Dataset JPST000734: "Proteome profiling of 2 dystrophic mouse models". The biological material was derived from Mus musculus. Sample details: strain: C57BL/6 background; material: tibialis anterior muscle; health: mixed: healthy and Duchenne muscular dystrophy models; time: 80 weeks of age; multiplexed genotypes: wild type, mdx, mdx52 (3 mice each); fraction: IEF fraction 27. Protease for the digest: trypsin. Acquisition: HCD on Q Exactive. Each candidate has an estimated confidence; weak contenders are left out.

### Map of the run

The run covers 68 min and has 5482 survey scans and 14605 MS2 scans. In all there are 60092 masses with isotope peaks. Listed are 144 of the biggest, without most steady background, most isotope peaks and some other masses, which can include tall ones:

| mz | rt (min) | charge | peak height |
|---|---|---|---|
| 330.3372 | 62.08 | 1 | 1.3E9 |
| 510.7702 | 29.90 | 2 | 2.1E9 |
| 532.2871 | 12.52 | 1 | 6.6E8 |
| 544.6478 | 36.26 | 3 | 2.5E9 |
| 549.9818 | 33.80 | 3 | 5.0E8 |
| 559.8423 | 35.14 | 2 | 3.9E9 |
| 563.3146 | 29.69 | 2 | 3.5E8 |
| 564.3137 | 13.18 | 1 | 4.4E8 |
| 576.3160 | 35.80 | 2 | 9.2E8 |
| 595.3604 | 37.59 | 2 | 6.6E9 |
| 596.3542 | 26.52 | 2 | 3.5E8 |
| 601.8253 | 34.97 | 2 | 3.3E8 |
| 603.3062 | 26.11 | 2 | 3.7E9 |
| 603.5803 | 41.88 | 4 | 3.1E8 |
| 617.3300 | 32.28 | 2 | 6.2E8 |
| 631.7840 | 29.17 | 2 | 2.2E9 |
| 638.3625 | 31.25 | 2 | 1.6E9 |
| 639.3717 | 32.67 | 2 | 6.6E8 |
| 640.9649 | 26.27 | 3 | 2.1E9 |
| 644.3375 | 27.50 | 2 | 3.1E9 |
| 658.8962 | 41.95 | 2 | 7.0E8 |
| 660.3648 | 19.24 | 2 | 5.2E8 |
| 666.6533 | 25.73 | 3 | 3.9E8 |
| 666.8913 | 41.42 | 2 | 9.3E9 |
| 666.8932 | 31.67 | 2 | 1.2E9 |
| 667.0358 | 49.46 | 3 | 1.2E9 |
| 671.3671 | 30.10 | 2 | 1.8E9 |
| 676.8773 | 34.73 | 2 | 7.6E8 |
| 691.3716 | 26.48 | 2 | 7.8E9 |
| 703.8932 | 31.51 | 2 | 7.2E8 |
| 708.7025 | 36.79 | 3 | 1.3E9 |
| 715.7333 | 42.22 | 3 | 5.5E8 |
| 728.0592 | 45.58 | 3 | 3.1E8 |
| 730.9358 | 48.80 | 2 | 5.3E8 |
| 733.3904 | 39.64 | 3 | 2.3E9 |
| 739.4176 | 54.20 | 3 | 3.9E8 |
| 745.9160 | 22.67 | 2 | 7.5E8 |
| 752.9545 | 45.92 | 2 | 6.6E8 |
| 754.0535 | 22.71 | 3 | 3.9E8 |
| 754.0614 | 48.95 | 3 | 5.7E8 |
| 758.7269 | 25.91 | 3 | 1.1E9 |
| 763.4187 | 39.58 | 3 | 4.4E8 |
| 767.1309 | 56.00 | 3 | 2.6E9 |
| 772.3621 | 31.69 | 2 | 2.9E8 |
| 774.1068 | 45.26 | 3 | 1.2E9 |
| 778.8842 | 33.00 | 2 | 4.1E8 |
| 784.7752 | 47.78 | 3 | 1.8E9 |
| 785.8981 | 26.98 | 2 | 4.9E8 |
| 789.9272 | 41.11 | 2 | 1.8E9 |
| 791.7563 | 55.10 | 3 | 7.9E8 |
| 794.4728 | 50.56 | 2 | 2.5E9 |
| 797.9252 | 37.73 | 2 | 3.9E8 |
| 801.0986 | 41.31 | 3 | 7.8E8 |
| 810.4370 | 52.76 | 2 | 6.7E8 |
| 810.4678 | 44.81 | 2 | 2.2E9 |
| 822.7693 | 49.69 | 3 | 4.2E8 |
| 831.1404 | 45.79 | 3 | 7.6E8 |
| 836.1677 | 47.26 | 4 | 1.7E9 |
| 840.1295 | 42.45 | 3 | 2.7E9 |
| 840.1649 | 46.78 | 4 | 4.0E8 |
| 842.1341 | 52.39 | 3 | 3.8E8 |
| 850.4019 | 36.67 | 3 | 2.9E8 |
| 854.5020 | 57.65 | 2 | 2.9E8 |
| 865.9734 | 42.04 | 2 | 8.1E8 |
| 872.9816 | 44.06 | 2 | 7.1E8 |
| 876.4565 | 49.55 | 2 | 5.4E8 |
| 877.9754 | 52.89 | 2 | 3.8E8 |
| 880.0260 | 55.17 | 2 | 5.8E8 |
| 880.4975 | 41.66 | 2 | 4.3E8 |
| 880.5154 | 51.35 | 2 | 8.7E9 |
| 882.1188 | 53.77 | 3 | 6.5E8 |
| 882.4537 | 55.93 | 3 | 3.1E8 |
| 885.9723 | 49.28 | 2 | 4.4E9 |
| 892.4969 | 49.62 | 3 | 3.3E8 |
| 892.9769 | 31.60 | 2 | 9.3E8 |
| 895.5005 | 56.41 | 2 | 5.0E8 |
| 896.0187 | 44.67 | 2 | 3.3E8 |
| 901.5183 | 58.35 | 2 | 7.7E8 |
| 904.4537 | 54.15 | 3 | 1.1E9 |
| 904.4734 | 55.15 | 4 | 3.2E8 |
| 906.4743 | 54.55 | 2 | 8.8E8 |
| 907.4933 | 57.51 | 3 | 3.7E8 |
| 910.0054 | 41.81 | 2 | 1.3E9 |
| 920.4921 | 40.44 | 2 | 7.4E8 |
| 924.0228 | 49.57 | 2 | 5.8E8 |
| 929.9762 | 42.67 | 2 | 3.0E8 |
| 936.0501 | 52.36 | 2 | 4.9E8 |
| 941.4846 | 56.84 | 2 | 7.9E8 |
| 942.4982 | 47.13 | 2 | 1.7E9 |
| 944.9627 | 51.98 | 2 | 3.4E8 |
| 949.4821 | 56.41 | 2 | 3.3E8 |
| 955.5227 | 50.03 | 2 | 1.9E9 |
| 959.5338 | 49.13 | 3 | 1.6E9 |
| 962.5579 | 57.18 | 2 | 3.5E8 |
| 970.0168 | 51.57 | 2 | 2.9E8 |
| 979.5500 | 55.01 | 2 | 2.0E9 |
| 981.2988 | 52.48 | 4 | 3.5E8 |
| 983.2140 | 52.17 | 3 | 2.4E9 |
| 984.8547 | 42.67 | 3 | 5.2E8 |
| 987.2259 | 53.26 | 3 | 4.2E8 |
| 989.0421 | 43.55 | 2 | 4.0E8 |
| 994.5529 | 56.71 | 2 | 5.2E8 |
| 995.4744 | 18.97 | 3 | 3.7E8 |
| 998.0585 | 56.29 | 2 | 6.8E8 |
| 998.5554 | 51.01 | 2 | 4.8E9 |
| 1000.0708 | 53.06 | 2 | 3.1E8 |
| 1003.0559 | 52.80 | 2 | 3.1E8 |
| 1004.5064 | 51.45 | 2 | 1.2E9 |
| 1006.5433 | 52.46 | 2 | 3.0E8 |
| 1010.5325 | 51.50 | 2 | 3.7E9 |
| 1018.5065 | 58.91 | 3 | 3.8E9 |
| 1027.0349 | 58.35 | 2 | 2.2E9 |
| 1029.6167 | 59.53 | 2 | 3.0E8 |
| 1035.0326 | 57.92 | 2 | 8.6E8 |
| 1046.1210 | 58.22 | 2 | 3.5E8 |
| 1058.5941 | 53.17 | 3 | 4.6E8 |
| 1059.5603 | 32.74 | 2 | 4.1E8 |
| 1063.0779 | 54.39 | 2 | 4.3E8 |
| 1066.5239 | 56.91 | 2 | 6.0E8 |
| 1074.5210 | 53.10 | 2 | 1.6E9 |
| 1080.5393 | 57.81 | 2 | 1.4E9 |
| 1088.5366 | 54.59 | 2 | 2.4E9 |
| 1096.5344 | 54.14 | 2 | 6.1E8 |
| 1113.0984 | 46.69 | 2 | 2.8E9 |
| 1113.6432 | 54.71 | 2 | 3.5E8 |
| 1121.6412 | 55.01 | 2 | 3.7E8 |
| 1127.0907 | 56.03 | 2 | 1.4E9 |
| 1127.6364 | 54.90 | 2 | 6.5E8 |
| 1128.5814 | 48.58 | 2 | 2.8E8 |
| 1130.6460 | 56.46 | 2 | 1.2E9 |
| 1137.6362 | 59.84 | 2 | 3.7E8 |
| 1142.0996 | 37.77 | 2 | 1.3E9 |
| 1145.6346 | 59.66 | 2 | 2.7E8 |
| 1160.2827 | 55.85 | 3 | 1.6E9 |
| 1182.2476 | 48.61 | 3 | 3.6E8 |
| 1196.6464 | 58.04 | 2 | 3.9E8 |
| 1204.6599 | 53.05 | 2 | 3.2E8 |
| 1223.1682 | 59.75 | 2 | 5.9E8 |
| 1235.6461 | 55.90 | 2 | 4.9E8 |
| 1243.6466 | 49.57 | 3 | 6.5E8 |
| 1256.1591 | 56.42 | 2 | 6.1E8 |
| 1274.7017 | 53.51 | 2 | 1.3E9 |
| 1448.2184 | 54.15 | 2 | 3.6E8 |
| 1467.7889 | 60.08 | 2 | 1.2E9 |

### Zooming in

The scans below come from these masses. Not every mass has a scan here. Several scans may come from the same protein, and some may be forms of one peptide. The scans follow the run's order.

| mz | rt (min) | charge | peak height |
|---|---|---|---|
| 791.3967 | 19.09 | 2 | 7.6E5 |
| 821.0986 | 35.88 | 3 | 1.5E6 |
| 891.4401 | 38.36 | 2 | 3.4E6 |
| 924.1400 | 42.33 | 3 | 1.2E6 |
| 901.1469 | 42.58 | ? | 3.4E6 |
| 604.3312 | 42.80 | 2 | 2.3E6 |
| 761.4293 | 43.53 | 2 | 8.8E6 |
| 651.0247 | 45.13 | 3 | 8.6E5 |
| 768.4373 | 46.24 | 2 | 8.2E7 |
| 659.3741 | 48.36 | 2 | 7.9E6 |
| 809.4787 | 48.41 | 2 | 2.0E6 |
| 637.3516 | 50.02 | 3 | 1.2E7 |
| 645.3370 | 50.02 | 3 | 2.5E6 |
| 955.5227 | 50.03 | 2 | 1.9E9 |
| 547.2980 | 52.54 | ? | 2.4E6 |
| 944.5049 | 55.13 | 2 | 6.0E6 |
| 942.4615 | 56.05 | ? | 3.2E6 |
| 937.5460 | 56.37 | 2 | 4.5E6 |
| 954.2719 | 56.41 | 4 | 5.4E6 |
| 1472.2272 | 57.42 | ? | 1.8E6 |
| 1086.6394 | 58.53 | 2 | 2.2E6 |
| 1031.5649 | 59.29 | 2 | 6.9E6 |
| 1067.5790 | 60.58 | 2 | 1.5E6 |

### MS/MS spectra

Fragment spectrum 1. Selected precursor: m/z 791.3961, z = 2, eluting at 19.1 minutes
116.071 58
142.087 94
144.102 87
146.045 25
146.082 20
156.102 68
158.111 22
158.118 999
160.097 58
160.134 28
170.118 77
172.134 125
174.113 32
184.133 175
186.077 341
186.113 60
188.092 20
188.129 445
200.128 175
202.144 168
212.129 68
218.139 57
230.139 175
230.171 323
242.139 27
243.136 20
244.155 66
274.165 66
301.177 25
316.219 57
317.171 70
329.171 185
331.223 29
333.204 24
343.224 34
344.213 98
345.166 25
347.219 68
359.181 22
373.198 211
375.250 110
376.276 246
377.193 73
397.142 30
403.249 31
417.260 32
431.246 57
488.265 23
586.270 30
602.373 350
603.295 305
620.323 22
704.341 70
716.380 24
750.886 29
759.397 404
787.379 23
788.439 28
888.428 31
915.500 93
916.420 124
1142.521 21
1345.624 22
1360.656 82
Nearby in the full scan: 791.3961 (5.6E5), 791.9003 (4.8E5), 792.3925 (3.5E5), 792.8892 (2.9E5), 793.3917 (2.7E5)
Call: [+229.1629]-NSGDTM[+15.9949]EPEK[+229.1629]
Match confidence: high, 99%
Protein: Dynein axonemal assembly factor 5 (Dnaaf5, B9EJR8)
Identified fragments:
230.171,intact tag
316.219,a1
344.213,b1
376.276,y1
403.249,a2
431.246,b2
488.265,b3
586.270,b4-NH3
602.373,y3
603.295,b4
704.341,b5
759.397,precursor-CH4SO++
787.379,b6-CH4SO
915.500,y6-CH4SO
916.420,b7-CH4SO
1142.521,b9-CH4SO

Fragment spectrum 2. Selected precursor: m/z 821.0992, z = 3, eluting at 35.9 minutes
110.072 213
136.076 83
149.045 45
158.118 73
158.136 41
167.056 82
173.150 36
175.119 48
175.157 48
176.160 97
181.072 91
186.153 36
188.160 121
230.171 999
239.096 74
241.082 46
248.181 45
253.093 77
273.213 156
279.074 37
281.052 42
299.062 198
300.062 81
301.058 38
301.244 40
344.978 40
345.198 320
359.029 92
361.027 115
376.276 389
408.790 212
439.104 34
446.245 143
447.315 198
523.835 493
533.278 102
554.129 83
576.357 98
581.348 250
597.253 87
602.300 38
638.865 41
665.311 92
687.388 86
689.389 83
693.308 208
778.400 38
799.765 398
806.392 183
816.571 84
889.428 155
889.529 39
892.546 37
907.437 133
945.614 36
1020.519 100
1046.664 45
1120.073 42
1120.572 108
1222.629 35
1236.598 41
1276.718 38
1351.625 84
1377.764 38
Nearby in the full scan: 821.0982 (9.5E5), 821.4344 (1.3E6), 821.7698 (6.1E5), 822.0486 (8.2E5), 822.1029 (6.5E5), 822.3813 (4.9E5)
Call: [+229.1629]-DTSC[+57.0215]LTLTDDTEM[+15.9949]K[+229.1629]K[+229.1629]
Match confidence: high, 99%
Protein: Zinc finger CCCH domain-containing protein 11A (Zc3h11a, Q6NZF1)
Identified fragments:
230.171,intact tag
345.198,b1
376.276,y1
446.245,b2
533.278,b3
665.311,a4
693.308,b4
778.400,a5
799.765,precursor-CH4SO+++
806.392,b5
816.571,y3-CH4SO
889.428,b6-H2O
907.437,b6
945.614,y4-CH4SO
1020.519,b7
1046.664,y5-CH4SO
1236.598,b9
1276.718,y7-CH4SO
1351.625,b10
1377.764,y8-CH4SO

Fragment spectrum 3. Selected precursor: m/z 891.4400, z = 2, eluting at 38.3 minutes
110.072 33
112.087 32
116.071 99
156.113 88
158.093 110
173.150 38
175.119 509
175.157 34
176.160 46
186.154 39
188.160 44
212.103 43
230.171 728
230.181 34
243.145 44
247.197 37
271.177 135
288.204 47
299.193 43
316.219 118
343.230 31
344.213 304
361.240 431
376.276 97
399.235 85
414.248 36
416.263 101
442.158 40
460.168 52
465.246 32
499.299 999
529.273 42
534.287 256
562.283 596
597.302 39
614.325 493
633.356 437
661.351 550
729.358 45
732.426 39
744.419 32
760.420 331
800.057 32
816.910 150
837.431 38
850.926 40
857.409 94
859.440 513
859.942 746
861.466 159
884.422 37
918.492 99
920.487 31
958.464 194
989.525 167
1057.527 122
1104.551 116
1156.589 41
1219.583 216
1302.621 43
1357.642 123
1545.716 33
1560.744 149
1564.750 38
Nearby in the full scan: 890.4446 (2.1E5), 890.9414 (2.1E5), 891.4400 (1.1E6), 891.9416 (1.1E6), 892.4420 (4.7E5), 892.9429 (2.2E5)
Call: [+229.1629]-NW[+31.9898]VVTGADDM[+15.9949]QIR
Match confidence: fairly high, 90%
Protein: Coatomer subunit beta' (Copb2, O55029)
Identified fragments:
112.087,Imm-R-NH3
158.093,y1-NH3
175.119,y1
230.171,intact tag
271.177,y2-NH3
288.204,y2
316.219,a1
344.213,b1
399.235,y3-NH3
416.263,y3
499.299,y4-CH4SO
534.287,a2
562.283,b2
614.325,y5-CH4SO
633.356,a3
661.351,b3
729.358,y6-CH4SO
732.426,a4
760.420,b4
857.409,y8-CH4SO
859.440,precursor-CH4SO++
859.942,precursor-CH4SO++ isotope
861.466,b5
918.492,b6
958.464,y9-CH4SO
989.525,b7
1057.527,y10-CH4SO
1104.551,b8
1156.589,y11-CH4SO
1219.583,b9
1302.621,b10-CH4SO

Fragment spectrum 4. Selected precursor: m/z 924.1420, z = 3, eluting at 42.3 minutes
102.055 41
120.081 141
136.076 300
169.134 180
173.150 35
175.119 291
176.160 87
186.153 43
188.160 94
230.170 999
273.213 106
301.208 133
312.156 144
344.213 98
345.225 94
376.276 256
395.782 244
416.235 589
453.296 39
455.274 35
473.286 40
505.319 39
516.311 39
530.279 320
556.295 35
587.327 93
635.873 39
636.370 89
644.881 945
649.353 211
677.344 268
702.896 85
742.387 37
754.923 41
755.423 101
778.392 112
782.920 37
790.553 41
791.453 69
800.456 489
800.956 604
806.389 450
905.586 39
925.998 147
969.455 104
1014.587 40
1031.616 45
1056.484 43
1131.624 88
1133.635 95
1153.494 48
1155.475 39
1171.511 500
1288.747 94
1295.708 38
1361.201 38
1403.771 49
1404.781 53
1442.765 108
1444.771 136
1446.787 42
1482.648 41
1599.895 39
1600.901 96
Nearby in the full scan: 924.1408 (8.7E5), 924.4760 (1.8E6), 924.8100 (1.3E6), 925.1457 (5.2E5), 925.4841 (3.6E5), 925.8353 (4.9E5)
Call: [+229.1629]-ADNFEYSDPVDGSISK[+229.1629]NQGLR
Match confidence: high, 99%
Protein: Phosphoglucomutase-1 (Pgm1, Q9D0F9)
Identified fragments:
102.055,Imm-E
120.081,Imm-F
136.076,Imm-Y
175.119,y1
230.170,intact tag
273.213,a1
301.208,b1
312.156,int(DPV)
345.225,y3
416.235,b2
455.274,y4-H2O
473.286,y4
516.311,y7++
530.279,b3
587.327,y5
635.873,y10-H2O++
636.370,y10-NH3++
644.881,y10++
649.353,a4
677.344,b4
778.392,a5
791.453,y13-H2O++
800.456,y13++
800.956,y13++ isotope
806.389,b5
969.455,b6
1014.587,y7-NH3
1031.616,y7
1056.484,b7
1153.494,b8-H2O
1171.511,b8
1288.747,y10
1403.771,y11
1404.781,y11 isotope
1482.648,b11
1599.895,y13

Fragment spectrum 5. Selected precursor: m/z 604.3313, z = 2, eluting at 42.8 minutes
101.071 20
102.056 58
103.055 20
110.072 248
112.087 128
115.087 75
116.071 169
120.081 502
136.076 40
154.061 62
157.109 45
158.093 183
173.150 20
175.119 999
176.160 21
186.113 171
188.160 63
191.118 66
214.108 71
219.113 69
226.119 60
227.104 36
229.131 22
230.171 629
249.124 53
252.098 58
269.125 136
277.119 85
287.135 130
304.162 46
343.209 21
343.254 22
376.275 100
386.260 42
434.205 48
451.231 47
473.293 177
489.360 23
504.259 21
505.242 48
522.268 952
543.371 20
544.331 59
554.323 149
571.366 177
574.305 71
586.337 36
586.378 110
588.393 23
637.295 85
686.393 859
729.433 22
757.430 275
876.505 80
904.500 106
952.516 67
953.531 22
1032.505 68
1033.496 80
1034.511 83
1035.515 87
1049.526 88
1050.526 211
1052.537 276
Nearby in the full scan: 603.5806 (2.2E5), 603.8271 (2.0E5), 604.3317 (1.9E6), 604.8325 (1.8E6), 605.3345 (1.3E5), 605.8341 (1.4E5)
Call: [+229.1629]-IK[+100.0160]DAFER
Match confidence: fairly high, 90%
Protein: 6-phosphogluconate dehydrogenase, decarboxylating (Pgd, Q9DCD0)
Identified fragments:
102.056,Imm-E
112.087,Imm-R-NH3
120.081,Imm-F
157.109,y1-H2O
158.093,y1-NH3
175.119,y1
191.118,int(AF-CO)
219.113,int(AF)
230.171,intact tag
249.124,int(FE-CO)
277.119,int(FE)
287.135,y2-NH3
304.162,y2
343.254,b1
434.205,y3-NH3
451.231,y3
504.259,y4-H2O
505.242,y4-NH3
522.268,y4
543.371,a2
571.366,b2
637.295,y5
686.393,b3
729.433,a4
757.430,b4
876.505,a5
904.500,b5

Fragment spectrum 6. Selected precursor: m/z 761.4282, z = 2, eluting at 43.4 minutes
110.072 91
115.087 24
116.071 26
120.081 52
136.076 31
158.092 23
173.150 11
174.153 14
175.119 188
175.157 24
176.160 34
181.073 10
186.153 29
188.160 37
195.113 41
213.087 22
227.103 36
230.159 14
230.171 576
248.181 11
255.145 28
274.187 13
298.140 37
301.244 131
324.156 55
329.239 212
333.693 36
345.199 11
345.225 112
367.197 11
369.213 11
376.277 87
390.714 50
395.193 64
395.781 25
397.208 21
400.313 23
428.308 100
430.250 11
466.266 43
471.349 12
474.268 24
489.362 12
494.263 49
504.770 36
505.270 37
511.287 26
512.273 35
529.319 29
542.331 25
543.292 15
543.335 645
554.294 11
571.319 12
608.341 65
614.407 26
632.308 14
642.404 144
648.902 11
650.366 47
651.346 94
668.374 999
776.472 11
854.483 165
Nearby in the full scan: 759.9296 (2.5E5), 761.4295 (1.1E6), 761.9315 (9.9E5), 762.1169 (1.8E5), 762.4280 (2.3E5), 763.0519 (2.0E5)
Call: [+229.1629]-VVDVPDPPEAVR
Match confidence: high, 99%
Protein: Myosin-binding protein C, fast-type (Mybpc2, Q5XKE0)
Identified fragments:
158.092,y1-NH3
175.119,y1
195.113,int(PP)
213.087,int(PD)
227.103,int(PE)
230.171,intact tag
274.187,y2
298.140,int(PEA)
301.244,a1
324.156,int(PPE)
329.239,b1
345.225,y3
395.193,int(PPEA)
397.208,int(PEAV)
400.313,a2
428.308,b2
474.268,y4
494.263,int(PPEAV)
543.335,b3
554.294,y5-NH3
571.319,y5
614.407,a4
642.404,b4
650.366,y6-H2O
651.346,y6-NH3
668.374,y6
854.483,b6

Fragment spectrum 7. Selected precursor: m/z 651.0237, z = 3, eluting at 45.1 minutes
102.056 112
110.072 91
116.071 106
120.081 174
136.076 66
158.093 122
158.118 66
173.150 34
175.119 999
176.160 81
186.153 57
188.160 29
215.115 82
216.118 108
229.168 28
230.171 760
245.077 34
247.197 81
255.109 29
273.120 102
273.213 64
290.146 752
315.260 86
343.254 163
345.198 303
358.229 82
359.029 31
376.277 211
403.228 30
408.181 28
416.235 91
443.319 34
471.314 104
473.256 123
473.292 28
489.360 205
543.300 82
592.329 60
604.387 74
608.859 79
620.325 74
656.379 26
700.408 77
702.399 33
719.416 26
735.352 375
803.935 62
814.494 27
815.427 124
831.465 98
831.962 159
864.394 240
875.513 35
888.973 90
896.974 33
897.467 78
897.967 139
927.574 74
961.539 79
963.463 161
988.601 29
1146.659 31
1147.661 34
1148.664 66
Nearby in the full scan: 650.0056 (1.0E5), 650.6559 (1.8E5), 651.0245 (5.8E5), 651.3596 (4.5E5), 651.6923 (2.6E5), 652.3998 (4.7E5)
Call: [+229.1629]-DAGFDEVILK[+229.1629]DDR
Match confidence: medium, 75%
Identified fragments:
102.056,Imm-E
120.081,Imm-F
158.093,y1-NH3
175.119,y1
230.171,intact tag
245.077,int(DE)
273.120,y2-NH3
290.146,y2
345.198,b1
416.235,b2
473.256,b3
473.292,int(K[+229.1629]D)
592.329,a4
608.859,y8++
620.325,b4
735.352,b5
803.935,y12++
831.465,b11++
831.962,b11++ isotope
864.394,b6
875.513,y5
888.973,b12++
963.463,b7
988.601,y6

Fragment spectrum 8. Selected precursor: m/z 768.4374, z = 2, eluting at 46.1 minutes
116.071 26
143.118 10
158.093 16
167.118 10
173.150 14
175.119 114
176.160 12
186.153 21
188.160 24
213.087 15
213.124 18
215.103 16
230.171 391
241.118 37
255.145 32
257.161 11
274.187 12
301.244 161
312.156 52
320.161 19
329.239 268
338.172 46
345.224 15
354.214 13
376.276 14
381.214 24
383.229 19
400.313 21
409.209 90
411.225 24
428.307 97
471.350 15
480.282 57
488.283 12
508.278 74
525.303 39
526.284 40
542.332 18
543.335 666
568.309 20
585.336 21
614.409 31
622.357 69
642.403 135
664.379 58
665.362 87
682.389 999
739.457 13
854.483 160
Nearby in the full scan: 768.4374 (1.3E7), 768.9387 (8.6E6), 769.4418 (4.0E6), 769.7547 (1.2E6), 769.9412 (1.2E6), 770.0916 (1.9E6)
Relative to scan 6, this peptide measures about 14.02 Da heavier. The peaks in common include that scan's b1, b2, b3, b4, b6, y1, y2 and y3. Shifted by that mass: scan 6's y4 to 488.283, y5 to 585.336, y6 to 682.389.
Call: [+229.1629]-VVDVPDPPE[+14.0157]AVR
Match confidence: fairly high, 90%
Protein: Myosin-binding protein C, fast-type (Mybpc2, Q5XKE0)
Identified fragments:
158.093,y1-NH3
175.119,y1
213.087,int(PD)
213.124,int(PE[+14.0157]-CO)
215.103,int(VD)
230.171,intact tag
241.118,int(PE[+14.0157])
257.161,y2-NH3
274.187,y2
301.244,a1
312.156,int(DVP)
320.161,int(PPE[+14.0157]-H2O)
329.239,b1
338.172,int(PPE[+14.0157])
345.224,y3
400.313,a2
409.209,int(VPDP)
411.225,int(VDVP)
428.307,b2
488.283,y4
508.278,int(PPE[+14.0157]AV)
543.335,b3
568.309,y5-NH3
585.336,y5
614.409,a4
642.403,b4
664.379,y6-H2O
665.362,y6-NH3
682.389,y6
739.457,b5
854.483,b6

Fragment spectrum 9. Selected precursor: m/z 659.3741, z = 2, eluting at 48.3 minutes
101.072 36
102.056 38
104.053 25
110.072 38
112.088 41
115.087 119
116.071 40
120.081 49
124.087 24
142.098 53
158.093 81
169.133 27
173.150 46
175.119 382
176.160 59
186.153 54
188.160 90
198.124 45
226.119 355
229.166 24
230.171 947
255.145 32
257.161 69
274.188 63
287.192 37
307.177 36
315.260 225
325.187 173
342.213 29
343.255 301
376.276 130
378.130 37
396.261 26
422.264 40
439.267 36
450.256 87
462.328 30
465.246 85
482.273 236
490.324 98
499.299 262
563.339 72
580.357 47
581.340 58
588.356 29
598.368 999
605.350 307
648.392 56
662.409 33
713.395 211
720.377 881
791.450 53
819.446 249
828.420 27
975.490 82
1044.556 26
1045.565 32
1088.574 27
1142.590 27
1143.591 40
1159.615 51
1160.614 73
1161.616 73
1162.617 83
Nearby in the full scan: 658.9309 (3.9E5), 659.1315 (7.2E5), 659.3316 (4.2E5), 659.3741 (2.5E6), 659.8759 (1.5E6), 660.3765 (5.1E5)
Call: [+229.1629]-LFDDVPQVR
Match confidence: high, 99%
Protein: Dynein axonemal assembly factor 5 (Dnaaf5, B9EJR8)
Identified fragments:
101.072,Imm-Q
112.088,Imm-R-NH3
120.081,Imm-F
158.093,y1-NH3
175.119,y1
198.124,int(PQ-CO)
226.119,int(PQ)
230.171,intact tag
257.161,y2-NH3
274.188,y2
315.260,a1
325.187,int(VPQ)
343.255,b1
378.130,int(FDD)
462.328,a2
482.273,y4-NH3
490.324,b2
499.299,y4
581.340,y5-NH3
598.368,y5
605.350,b3
713.395,y6
720.377,b4
791.450,a5
819.446,b5
828.420,y7
975.490,y8
1044.556,b7
1045.565,b7 isotope

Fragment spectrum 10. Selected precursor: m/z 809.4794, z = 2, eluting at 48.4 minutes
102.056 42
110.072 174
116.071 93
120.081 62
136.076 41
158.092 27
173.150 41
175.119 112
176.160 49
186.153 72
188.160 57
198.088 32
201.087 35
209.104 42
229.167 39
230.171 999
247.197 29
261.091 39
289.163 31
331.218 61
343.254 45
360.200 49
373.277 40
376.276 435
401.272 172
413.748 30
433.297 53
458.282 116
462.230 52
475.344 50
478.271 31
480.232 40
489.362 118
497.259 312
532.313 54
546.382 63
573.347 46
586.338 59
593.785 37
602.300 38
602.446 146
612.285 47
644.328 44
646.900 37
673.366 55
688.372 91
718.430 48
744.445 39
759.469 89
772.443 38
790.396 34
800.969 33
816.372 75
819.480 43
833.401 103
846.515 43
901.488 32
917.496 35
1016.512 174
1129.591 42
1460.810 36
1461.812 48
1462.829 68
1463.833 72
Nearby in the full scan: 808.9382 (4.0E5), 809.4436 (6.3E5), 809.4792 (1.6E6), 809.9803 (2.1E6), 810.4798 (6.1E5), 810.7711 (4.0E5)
Call: [+229.1629]-K[+100.0160]QSVEDILK[+229.1629]
Match confidence: fairly high, 90%
Protein: Phosphoglucomutase-1 (Pgm1, Q9D0F9)
Identified fragments:
102.056,Imm-E
230.171,intact tag
376.276,y1
458.282,b1
489.362,y2
586.338,b2
602.446,y3
673.366,b3
744.445,a4
772.443,b4
800.969,precursor-NH3++
846.515,y5
901.488,b5
1016.512,b6
1129.591,b7

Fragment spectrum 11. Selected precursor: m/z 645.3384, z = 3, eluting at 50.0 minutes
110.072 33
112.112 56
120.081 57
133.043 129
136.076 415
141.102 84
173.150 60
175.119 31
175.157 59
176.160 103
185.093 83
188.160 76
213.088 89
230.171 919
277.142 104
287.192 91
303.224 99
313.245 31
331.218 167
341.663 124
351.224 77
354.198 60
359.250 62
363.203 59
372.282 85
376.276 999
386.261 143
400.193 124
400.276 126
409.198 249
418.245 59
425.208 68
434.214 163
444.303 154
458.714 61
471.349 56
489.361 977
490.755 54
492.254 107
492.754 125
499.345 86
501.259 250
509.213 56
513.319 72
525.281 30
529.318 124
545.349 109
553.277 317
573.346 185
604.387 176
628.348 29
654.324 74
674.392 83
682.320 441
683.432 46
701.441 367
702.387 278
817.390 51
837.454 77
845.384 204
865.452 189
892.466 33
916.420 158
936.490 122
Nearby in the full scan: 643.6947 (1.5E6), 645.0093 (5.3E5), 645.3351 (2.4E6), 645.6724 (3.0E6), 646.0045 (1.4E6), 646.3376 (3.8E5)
Call: [+229.1629]-TIEEYAIC[+57.0215]PDLK[+229.1629] plus an aluminium ion in place of three protons (+23.958 Da), site not determined
Match confidence: fairly high, 90%
Protein: Phosphoglucomutase-1 (Pgm1, Q9D0F9)
Identified fragments:
133.043,Imm-C(cam)
136.076,Imm-Y
230.171,intact tag
303.224,a1
331.218,b1
354.198,y4-H2O++
359.250,y1-NH3
363.203,y4++
376.276,y1
434.214,y5-H2O++
444.303,b2
471.349,y2-H2O
489.361,y2
490.755,y6-H2O++
545.349,a3
573.346,b3
628.348,y3
674.392,a4
702.387,b4
837.454,a5
865.452,b5
936.490,b6

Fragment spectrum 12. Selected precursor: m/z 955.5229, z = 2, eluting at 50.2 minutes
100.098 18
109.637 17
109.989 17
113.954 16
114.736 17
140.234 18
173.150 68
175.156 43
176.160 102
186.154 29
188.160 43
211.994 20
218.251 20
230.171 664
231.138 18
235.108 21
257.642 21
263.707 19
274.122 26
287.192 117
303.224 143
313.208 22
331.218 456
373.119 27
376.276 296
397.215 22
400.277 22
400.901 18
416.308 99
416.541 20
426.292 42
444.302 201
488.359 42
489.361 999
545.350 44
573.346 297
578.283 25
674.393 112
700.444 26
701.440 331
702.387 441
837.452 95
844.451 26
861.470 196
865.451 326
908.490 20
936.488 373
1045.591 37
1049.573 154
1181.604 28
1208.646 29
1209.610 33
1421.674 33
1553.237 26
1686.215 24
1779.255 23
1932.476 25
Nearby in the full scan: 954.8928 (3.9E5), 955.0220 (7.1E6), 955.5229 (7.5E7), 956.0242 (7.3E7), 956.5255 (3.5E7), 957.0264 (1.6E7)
Against scan 11, this peptide measures about 23.96 Da lighter. The peaks in common include scan 11's b1, b2, b3, b4, b5, b6, y1 and y2.
Call: [+229.1629]-TIEEYAIC[+57.0215]PDLK[+229.1629]
Match confidence: high, 99%
Protein: Phosphoglucomutase-1 (Pgm1, Q9D0F9)
Identified fragments:
230.171,intact tag
235.108,int(YA)
274.122,int(IC[+57.0215])
303.224,a1
331.218,b1
373.119,int(C[+57.0215]PD)
376.276,y1
416.308,a2
426.292,b2-H2O
444.302,b2
489.361,y2
545.350,a3
573.346,b3
674.393,a4
701.440,y4
702.387,b4
837.452,a5
844.451,y5-NH3
861.470,y5
865.451,b5
908.490,a6
936.488,b6
1045.591,y7
1049.573,b7
1181.604,a8
1208.646,y8
1209.610,b8
1421.674,b10

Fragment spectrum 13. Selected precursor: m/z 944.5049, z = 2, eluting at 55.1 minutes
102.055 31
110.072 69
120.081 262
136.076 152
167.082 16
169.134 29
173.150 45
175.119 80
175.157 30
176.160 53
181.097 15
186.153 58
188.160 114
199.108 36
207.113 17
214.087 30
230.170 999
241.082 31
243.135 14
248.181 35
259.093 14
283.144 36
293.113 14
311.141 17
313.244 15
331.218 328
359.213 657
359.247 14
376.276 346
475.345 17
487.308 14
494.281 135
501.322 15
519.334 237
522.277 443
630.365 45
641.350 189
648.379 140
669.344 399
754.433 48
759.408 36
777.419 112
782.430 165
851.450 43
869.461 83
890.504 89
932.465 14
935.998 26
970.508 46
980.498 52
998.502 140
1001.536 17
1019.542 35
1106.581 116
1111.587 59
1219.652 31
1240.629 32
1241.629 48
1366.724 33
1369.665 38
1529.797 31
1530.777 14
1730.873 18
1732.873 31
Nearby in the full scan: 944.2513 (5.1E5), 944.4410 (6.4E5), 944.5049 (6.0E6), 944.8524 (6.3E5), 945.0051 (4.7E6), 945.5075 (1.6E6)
Call: [+229.1629]-EYFLSEIEEE[+14.0157]K[+229.1629]
Match confidence: fairly high, 90%
Protein: Kelch-like protein 41 (Klhl41, A2AUC9)
Identified fragments:
102.055,Imm-E
120.081,Imm-F
136.076,Imm-Y
230.170,intact tag
241.082,int(EE-H2O)
243.135,int(EI)
259.093,int(EE)
283.144,int(YF-CO)
311.141,int(YF)
331.218,a1
359.213,b1
359.247,y1-NH3
376.276,y1
494.281,a2
501.322,y2-H2O
519.334,y2
522.277,b2
630.365,y3-H2O
641.350,a3
648.379,y3
669.344,b3
754.433,a4
759.408,y4-H2O
777.419,y4
782.430,b4
851.450,b5-H2O
869.461,b5
890.504,y5
935.998,precursor-NH3++
970.508,a6
980.498,b6-H2O
998.502,b6
1001.536,y6-H2O
1019.542,y6
1106.581,y7
1111.587,b7
1219.652,y8
1240.629,b8
1241.629,b8 isotope
1366.724,y9
1369.665,b9
1529.797,y10

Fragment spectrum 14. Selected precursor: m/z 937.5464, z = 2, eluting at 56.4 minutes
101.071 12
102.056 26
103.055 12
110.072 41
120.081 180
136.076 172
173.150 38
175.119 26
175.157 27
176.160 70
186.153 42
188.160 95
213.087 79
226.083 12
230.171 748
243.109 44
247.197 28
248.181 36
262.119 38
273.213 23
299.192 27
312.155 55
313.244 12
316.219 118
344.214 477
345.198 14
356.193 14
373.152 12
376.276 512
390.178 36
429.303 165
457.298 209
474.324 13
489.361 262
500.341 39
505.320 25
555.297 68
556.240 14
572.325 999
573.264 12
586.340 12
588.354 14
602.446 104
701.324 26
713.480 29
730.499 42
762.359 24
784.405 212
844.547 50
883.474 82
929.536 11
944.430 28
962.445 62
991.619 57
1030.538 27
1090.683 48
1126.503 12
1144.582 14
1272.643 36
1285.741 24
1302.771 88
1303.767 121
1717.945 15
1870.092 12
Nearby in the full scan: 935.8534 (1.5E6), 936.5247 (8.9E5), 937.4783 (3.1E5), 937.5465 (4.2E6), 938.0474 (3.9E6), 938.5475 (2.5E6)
Call: [+229.1629]-NLDPDVFNQIIK[+229.1629]
Match confidence: high, 99%
Protein: RNA polymerase II-associated protein 3 (Rpap3, Q9D706)
Identified fragments:
101.071,Imm-Q
120.081,Imm-F
213.087,int(DP)
230.171,intact tag
243.109,int(NQ)
262.119,int(FN)
312.155,int(PDV)
316.219,a1
344.214,b1
356.193,int(NQI)
376.276,y1
390.178,int(FNQ)
429.303,a2
457.298,b2
489.361,y2
555.297,b3-NH3
572.325,b3
573.264,int(PDVFN)
602.446,y3
701.324,int(PDVFNQ)
713.480,y4-NH3
730.499,y4
784.405,b5
844.547,y5
883.474,b6
991.619,y6
1030.538,b7
1090.683,y7
1144.582,b8
1272.643,b9
1285.741,y9-NH3
1302.771,y9
1303.767,y9 isotope

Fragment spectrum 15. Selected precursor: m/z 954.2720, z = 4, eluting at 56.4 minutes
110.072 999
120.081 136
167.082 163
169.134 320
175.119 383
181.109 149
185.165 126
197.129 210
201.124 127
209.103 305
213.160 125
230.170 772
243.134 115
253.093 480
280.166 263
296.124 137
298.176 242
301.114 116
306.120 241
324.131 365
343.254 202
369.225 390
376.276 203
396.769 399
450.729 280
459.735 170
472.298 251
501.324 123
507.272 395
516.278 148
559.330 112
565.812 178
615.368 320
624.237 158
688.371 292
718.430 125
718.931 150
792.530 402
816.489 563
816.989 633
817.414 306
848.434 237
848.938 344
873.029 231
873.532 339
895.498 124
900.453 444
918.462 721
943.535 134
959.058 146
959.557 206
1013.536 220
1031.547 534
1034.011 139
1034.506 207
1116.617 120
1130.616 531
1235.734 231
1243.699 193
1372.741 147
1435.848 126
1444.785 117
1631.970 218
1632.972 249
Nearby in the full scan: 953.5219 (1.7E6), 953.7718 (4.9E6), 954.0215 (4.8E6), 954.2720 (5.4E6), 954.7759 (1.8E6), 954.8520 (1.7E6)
Call: [+229.1629]-LESEETIVLEAHDAQGDIPVTVTVQDFLK[+229.1629]R picked at isotope +3
Match confidence: fairly high, 95%
Protein: Complement C3 (C3, P01027)
Identified fragments:
110.072,Imm-H
120.081,Imm-F
169.134,int(PV-CO)
175.119,y1
181.109,int(AH-CO)
185.165,int(IV-CO)
197.129,int(PV)
201.124,int(VT)
209.103,int(AH)
213.160,int(IV)
230.170,intact tag
243.134,int(LE)
253.093,int(HD)
280.166,int(PVT-H2O)
298.176,int(PVT)
301.114,int(QGD)
324.131,int(AHD)
343.254,b1
396.769,y4++
472.298,b2
559.330,b3
688.371,b4
718.430,y10++
718.931,y10++ isotope
792.530,y4
816.489,y12++
816.989,y12++ isotope
817.414,b5
848.434,b13++
848.938,b13++ isotope
873.029,y13++
873.532,y13++ isotope
900.453,b6-H2O
918.462,b6
959.058,y15++
959.557,y15++ isotope
1013.536,b7-H2O
1031.547,b7
1034.011,b17++
1034.506,b17++ isotope
1130.616,b8
1235.734,y8
1243.699,b9
1372.741,b10
1435.848,y10
1631.970,y12
1632.972,y12 isotope

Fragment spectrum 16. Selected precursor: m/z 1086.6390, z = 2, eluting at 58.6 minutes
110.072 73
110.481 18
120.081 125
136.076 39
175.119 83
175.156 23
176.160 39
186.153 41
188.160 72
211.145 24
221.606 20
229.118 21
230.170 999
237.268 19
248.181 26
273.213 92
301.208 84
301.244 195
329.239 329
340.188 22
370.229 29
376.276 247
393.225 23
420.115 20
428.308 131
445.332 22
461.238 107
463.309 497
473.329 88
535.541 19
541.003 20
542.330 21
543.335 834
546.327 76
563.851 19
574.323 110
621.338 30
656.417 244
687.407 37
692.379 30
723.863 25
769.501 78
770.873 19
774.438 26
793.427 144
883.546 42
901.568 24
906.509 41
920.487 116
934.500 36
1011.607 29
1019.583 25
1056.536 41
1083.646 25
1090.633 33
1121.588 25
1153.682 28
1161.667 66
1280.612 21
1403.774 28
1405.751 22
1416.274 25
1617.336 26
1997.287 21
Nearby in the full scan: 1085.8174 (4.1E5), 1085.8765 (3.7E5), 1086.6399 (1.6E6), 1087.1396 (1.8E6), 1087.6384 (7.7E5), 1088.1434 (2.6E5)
Call: [+229.1629]-VVDLLNQAALITNDSK[+229.1629]
Match confidence: high, 99%
Protein: Symplekin (Sympk, Q80X82)
Identified fragments:
229.118,int(DL)
230.170,intact tag
301.244,a1
329.239,b1
376.276,y1
428.308,b2
463.309,y2
543.335,b3
656.417,b4
692.379,y4
769.501,b5
793.427,y5
883.546,b6
906.509,y6
1011.607,b7
1090.633,y8
1153.682,b9
1161.667,y9
1403.774,y11

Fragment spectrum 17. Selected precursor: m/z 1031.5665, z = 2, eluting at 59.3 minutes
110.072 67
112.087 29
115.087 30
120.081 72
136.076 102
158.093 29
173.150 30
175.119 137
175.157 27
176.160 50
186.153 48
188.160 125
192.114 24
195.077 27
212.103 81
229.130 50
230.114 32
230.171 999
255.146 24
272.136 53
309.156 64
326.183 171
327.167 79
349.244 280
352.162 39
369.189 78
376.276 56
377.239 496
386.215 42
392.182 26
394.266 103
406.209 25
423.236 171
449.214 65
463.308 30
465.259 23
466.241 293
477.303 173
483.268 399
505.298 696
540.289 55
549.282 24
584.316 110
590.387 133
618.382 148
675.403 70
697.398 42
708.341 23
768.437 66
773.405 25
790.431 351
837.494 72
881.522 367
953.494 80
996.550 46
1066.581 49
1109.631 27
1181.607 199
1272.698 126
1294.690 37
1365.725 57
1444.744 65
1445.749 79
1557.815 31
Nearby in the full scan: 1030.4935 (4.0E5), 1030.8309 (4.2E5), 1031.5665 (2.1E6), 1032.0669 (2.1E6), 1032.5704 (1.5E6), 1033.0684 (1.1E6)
Call: [+229.1629]-FQIGDYLDIAITPPNR
Match confidence: high, 99%
Protein: Histone deacetylase complex subunit SAP18 (Sap18, O55128)
Identified fragments:
112.087,Imm-R-NH3
120.081,Imm-F
136.076,Imm-Y
158.093,y1-NH3
175.119,y1
212.103,int(PN)
230.171,intact tag
272.136,y2-NH3
309.156,int(PPN)
349.244,a1
369.189,y3-NH3
377.239,b1
386.215,y3
392.182,int(DYL)
465.259,y4-H2O
466.241,y4-NH3
477.303,a2
483.268,y4
505.298,b2
584.316,y5
590.387,a3
618.382,b3
675.403,b4
697.398,y6
768.437,y7
773.405,b5-NH3
790.431,b5
881.522,y8
953.494,b6
996.550,y9
1066.581,b7
1109.631,y10
1181.607,b8
1272.698,y11
1294.690,b9
1365.725,b10
1444.744,y13
1445.749,y13 isotope
1557.815,y14

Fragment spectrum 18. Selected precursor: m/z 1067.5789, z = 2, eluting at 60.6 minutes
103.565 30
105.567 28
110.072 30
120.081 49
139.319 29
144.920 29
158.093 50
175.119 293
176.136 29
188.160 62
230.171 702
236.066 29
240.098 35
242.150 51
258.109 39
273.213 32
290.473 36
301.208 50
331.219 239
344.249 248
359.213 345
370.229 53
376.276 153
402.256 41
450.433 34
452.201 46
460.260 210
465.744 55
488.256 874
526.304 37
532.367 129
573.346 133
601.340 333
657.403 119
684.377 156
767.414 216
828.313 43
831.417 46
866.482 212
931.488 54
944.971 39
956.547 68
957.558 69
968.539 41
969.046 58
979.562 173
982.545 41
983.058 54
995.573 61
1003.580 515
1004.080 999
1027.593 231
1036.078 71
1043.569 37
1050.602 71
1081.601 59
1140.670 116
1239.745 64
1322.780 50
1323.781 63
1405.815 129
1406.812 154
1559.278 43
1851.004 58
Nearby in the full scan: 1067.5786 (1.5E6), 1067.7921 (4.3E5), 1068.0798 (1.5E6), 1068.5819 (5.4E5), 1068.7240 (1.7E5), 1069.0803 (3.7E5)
Call: [+229.1629]-EELM[+15.9949]M[+15.9949]VLAGLEQLQIR
Match confidence: high, 99%
Protein: Laminin subunit alpha-5 (Lama5, Q61001)
Identified fragments:
158.093,y1-NH3
175.119,y1
230.171,intact tag
242.150,int(LAG)
331.219,a1
359.213,b1
460.260,a2
488.256,b2
573.346,a3
601.340,b3
657.403,y5
684.377,b4-CH4SO
767.414,y13++
831.417,b5-CH4SO
956.547,y8
957.558,y8 isotope
1027.593,y9
1043.569,b7-CH4SO
1140.670,y10
1239.745,y11
1322.780,y12-CH4SO
1323.781,y12-CH4SO isotope

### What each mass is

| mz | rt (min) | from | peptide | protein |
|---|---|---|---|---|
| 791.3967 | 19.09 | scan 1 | [+229.1629]-NSGDTM[+15.9949]EPEK[+229.1629] | Dnaaf5 |
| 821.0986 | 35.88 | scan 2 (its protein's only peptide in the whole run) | [+229.1629]-DTSC[+57.0215]LTLTDDTEM[+15.9949]K[+229.1629]K[+229.1629] | Zc3h11a (rests on one peptide) |
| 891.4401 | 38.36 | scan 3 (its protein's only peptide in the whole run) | [+229.1629]-NW[+31.9898]VVTGADDM[+15.9949]QIR | Copb2 (rests on one peptide) |
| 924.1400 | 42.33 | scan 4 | [+229.1629]-ADNFEYSDPVDGSISK[+229.1629]NQGLR | Pgm1 |
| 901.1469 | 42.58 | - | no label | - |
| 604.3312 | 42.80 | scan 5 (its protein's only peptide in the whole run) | [+229.1629]-IK[+100.0160]DAFER | Pgd (rests on one peptide) |
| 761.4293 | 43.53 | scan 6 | [+229.1629]-VVDVPDPPEAVR | Mybpc2 |
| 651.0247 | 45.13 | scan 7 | [+229.1629]-DAGFDEVILK[+229.1629]DDR (uncertain) | - |
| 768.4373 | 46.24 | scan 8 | [+229.1629]-VVDVPDPPE[+14.0157]AVR | Mybpc2 |
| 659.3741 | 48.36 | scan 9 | [+229.1629]-LFDDVPQVR | Dnaaf5 |
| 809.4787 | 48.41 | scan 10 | [+229.1629]-K[+100.0160]QSVEDILK[+229.1629] | Pgm1 |
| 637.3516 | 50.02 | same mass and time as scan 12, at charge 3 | [+229.1629]-TIEEYAIC[+57.0215]PDLK[+229.1629] | Pgm1 |
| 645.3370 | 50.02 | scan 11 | [+229.1629]-TIEEYAIC[+57.0215]PDLK[+229.1629] plus an aluminium ion in place of three protons (+23.958 Da), site not determined | Pgm1 |
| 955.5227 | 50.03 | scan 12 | [+229.1629]-TIEEYAIC[+57.0215]PDLK[+229.1629] | Pgm1 |
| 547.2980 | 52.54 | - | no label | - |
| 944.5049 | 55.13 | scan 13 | [+229.1629]-EYFLSEIEEE[+14.0157]K[+229.1629] | Klhl41 |
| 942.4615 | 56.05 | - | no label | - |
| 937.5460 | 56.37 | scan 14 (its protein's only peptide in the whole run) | [+229.1629]-NLDPDVFNQIIK[+229.1629] | Rpap3 (rests on one peptide) |
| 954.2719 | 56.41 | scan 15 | [+229.1629]-LESEETIVLEAHDAQGDIPVTVTVQDFLK[+229.1629]R picked at isotope +3 | C3 |
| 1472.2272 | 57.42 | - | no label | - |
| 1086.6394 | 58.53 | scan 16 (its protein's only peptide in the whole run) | [+229.1629]-VVDLLNQAALITNDSK[+229.1629] | Sympk (rests on one peptide) |
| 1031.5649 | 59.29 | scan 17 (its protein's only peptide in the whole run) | [+229.1629]-FQIGDYLDIAITPPNR | Sap18 (rests on one peptide) |
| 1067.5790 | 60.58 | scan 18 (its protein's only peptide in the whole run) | [+229.1629]-EELM[+15.9949]M[+15.9949]VLAGLEQLQIR | Lama5 (rests on one peptide) |

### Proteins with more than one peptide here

- Scans 1 and 9: 2 peptides of Dynein axonemal assembly factor 5 (Dnaaf5, B9EJR8). These scans cover residues 252-260 and 729-738 of its 853 residues.
- Scans 4, 10, 11 and 12: 3 peptides of Phosphoglucomutase-1 (Pgm1, Q9D0F9). These scans cover residues 153-164, 406-414 and 471-491 of its 562 residues.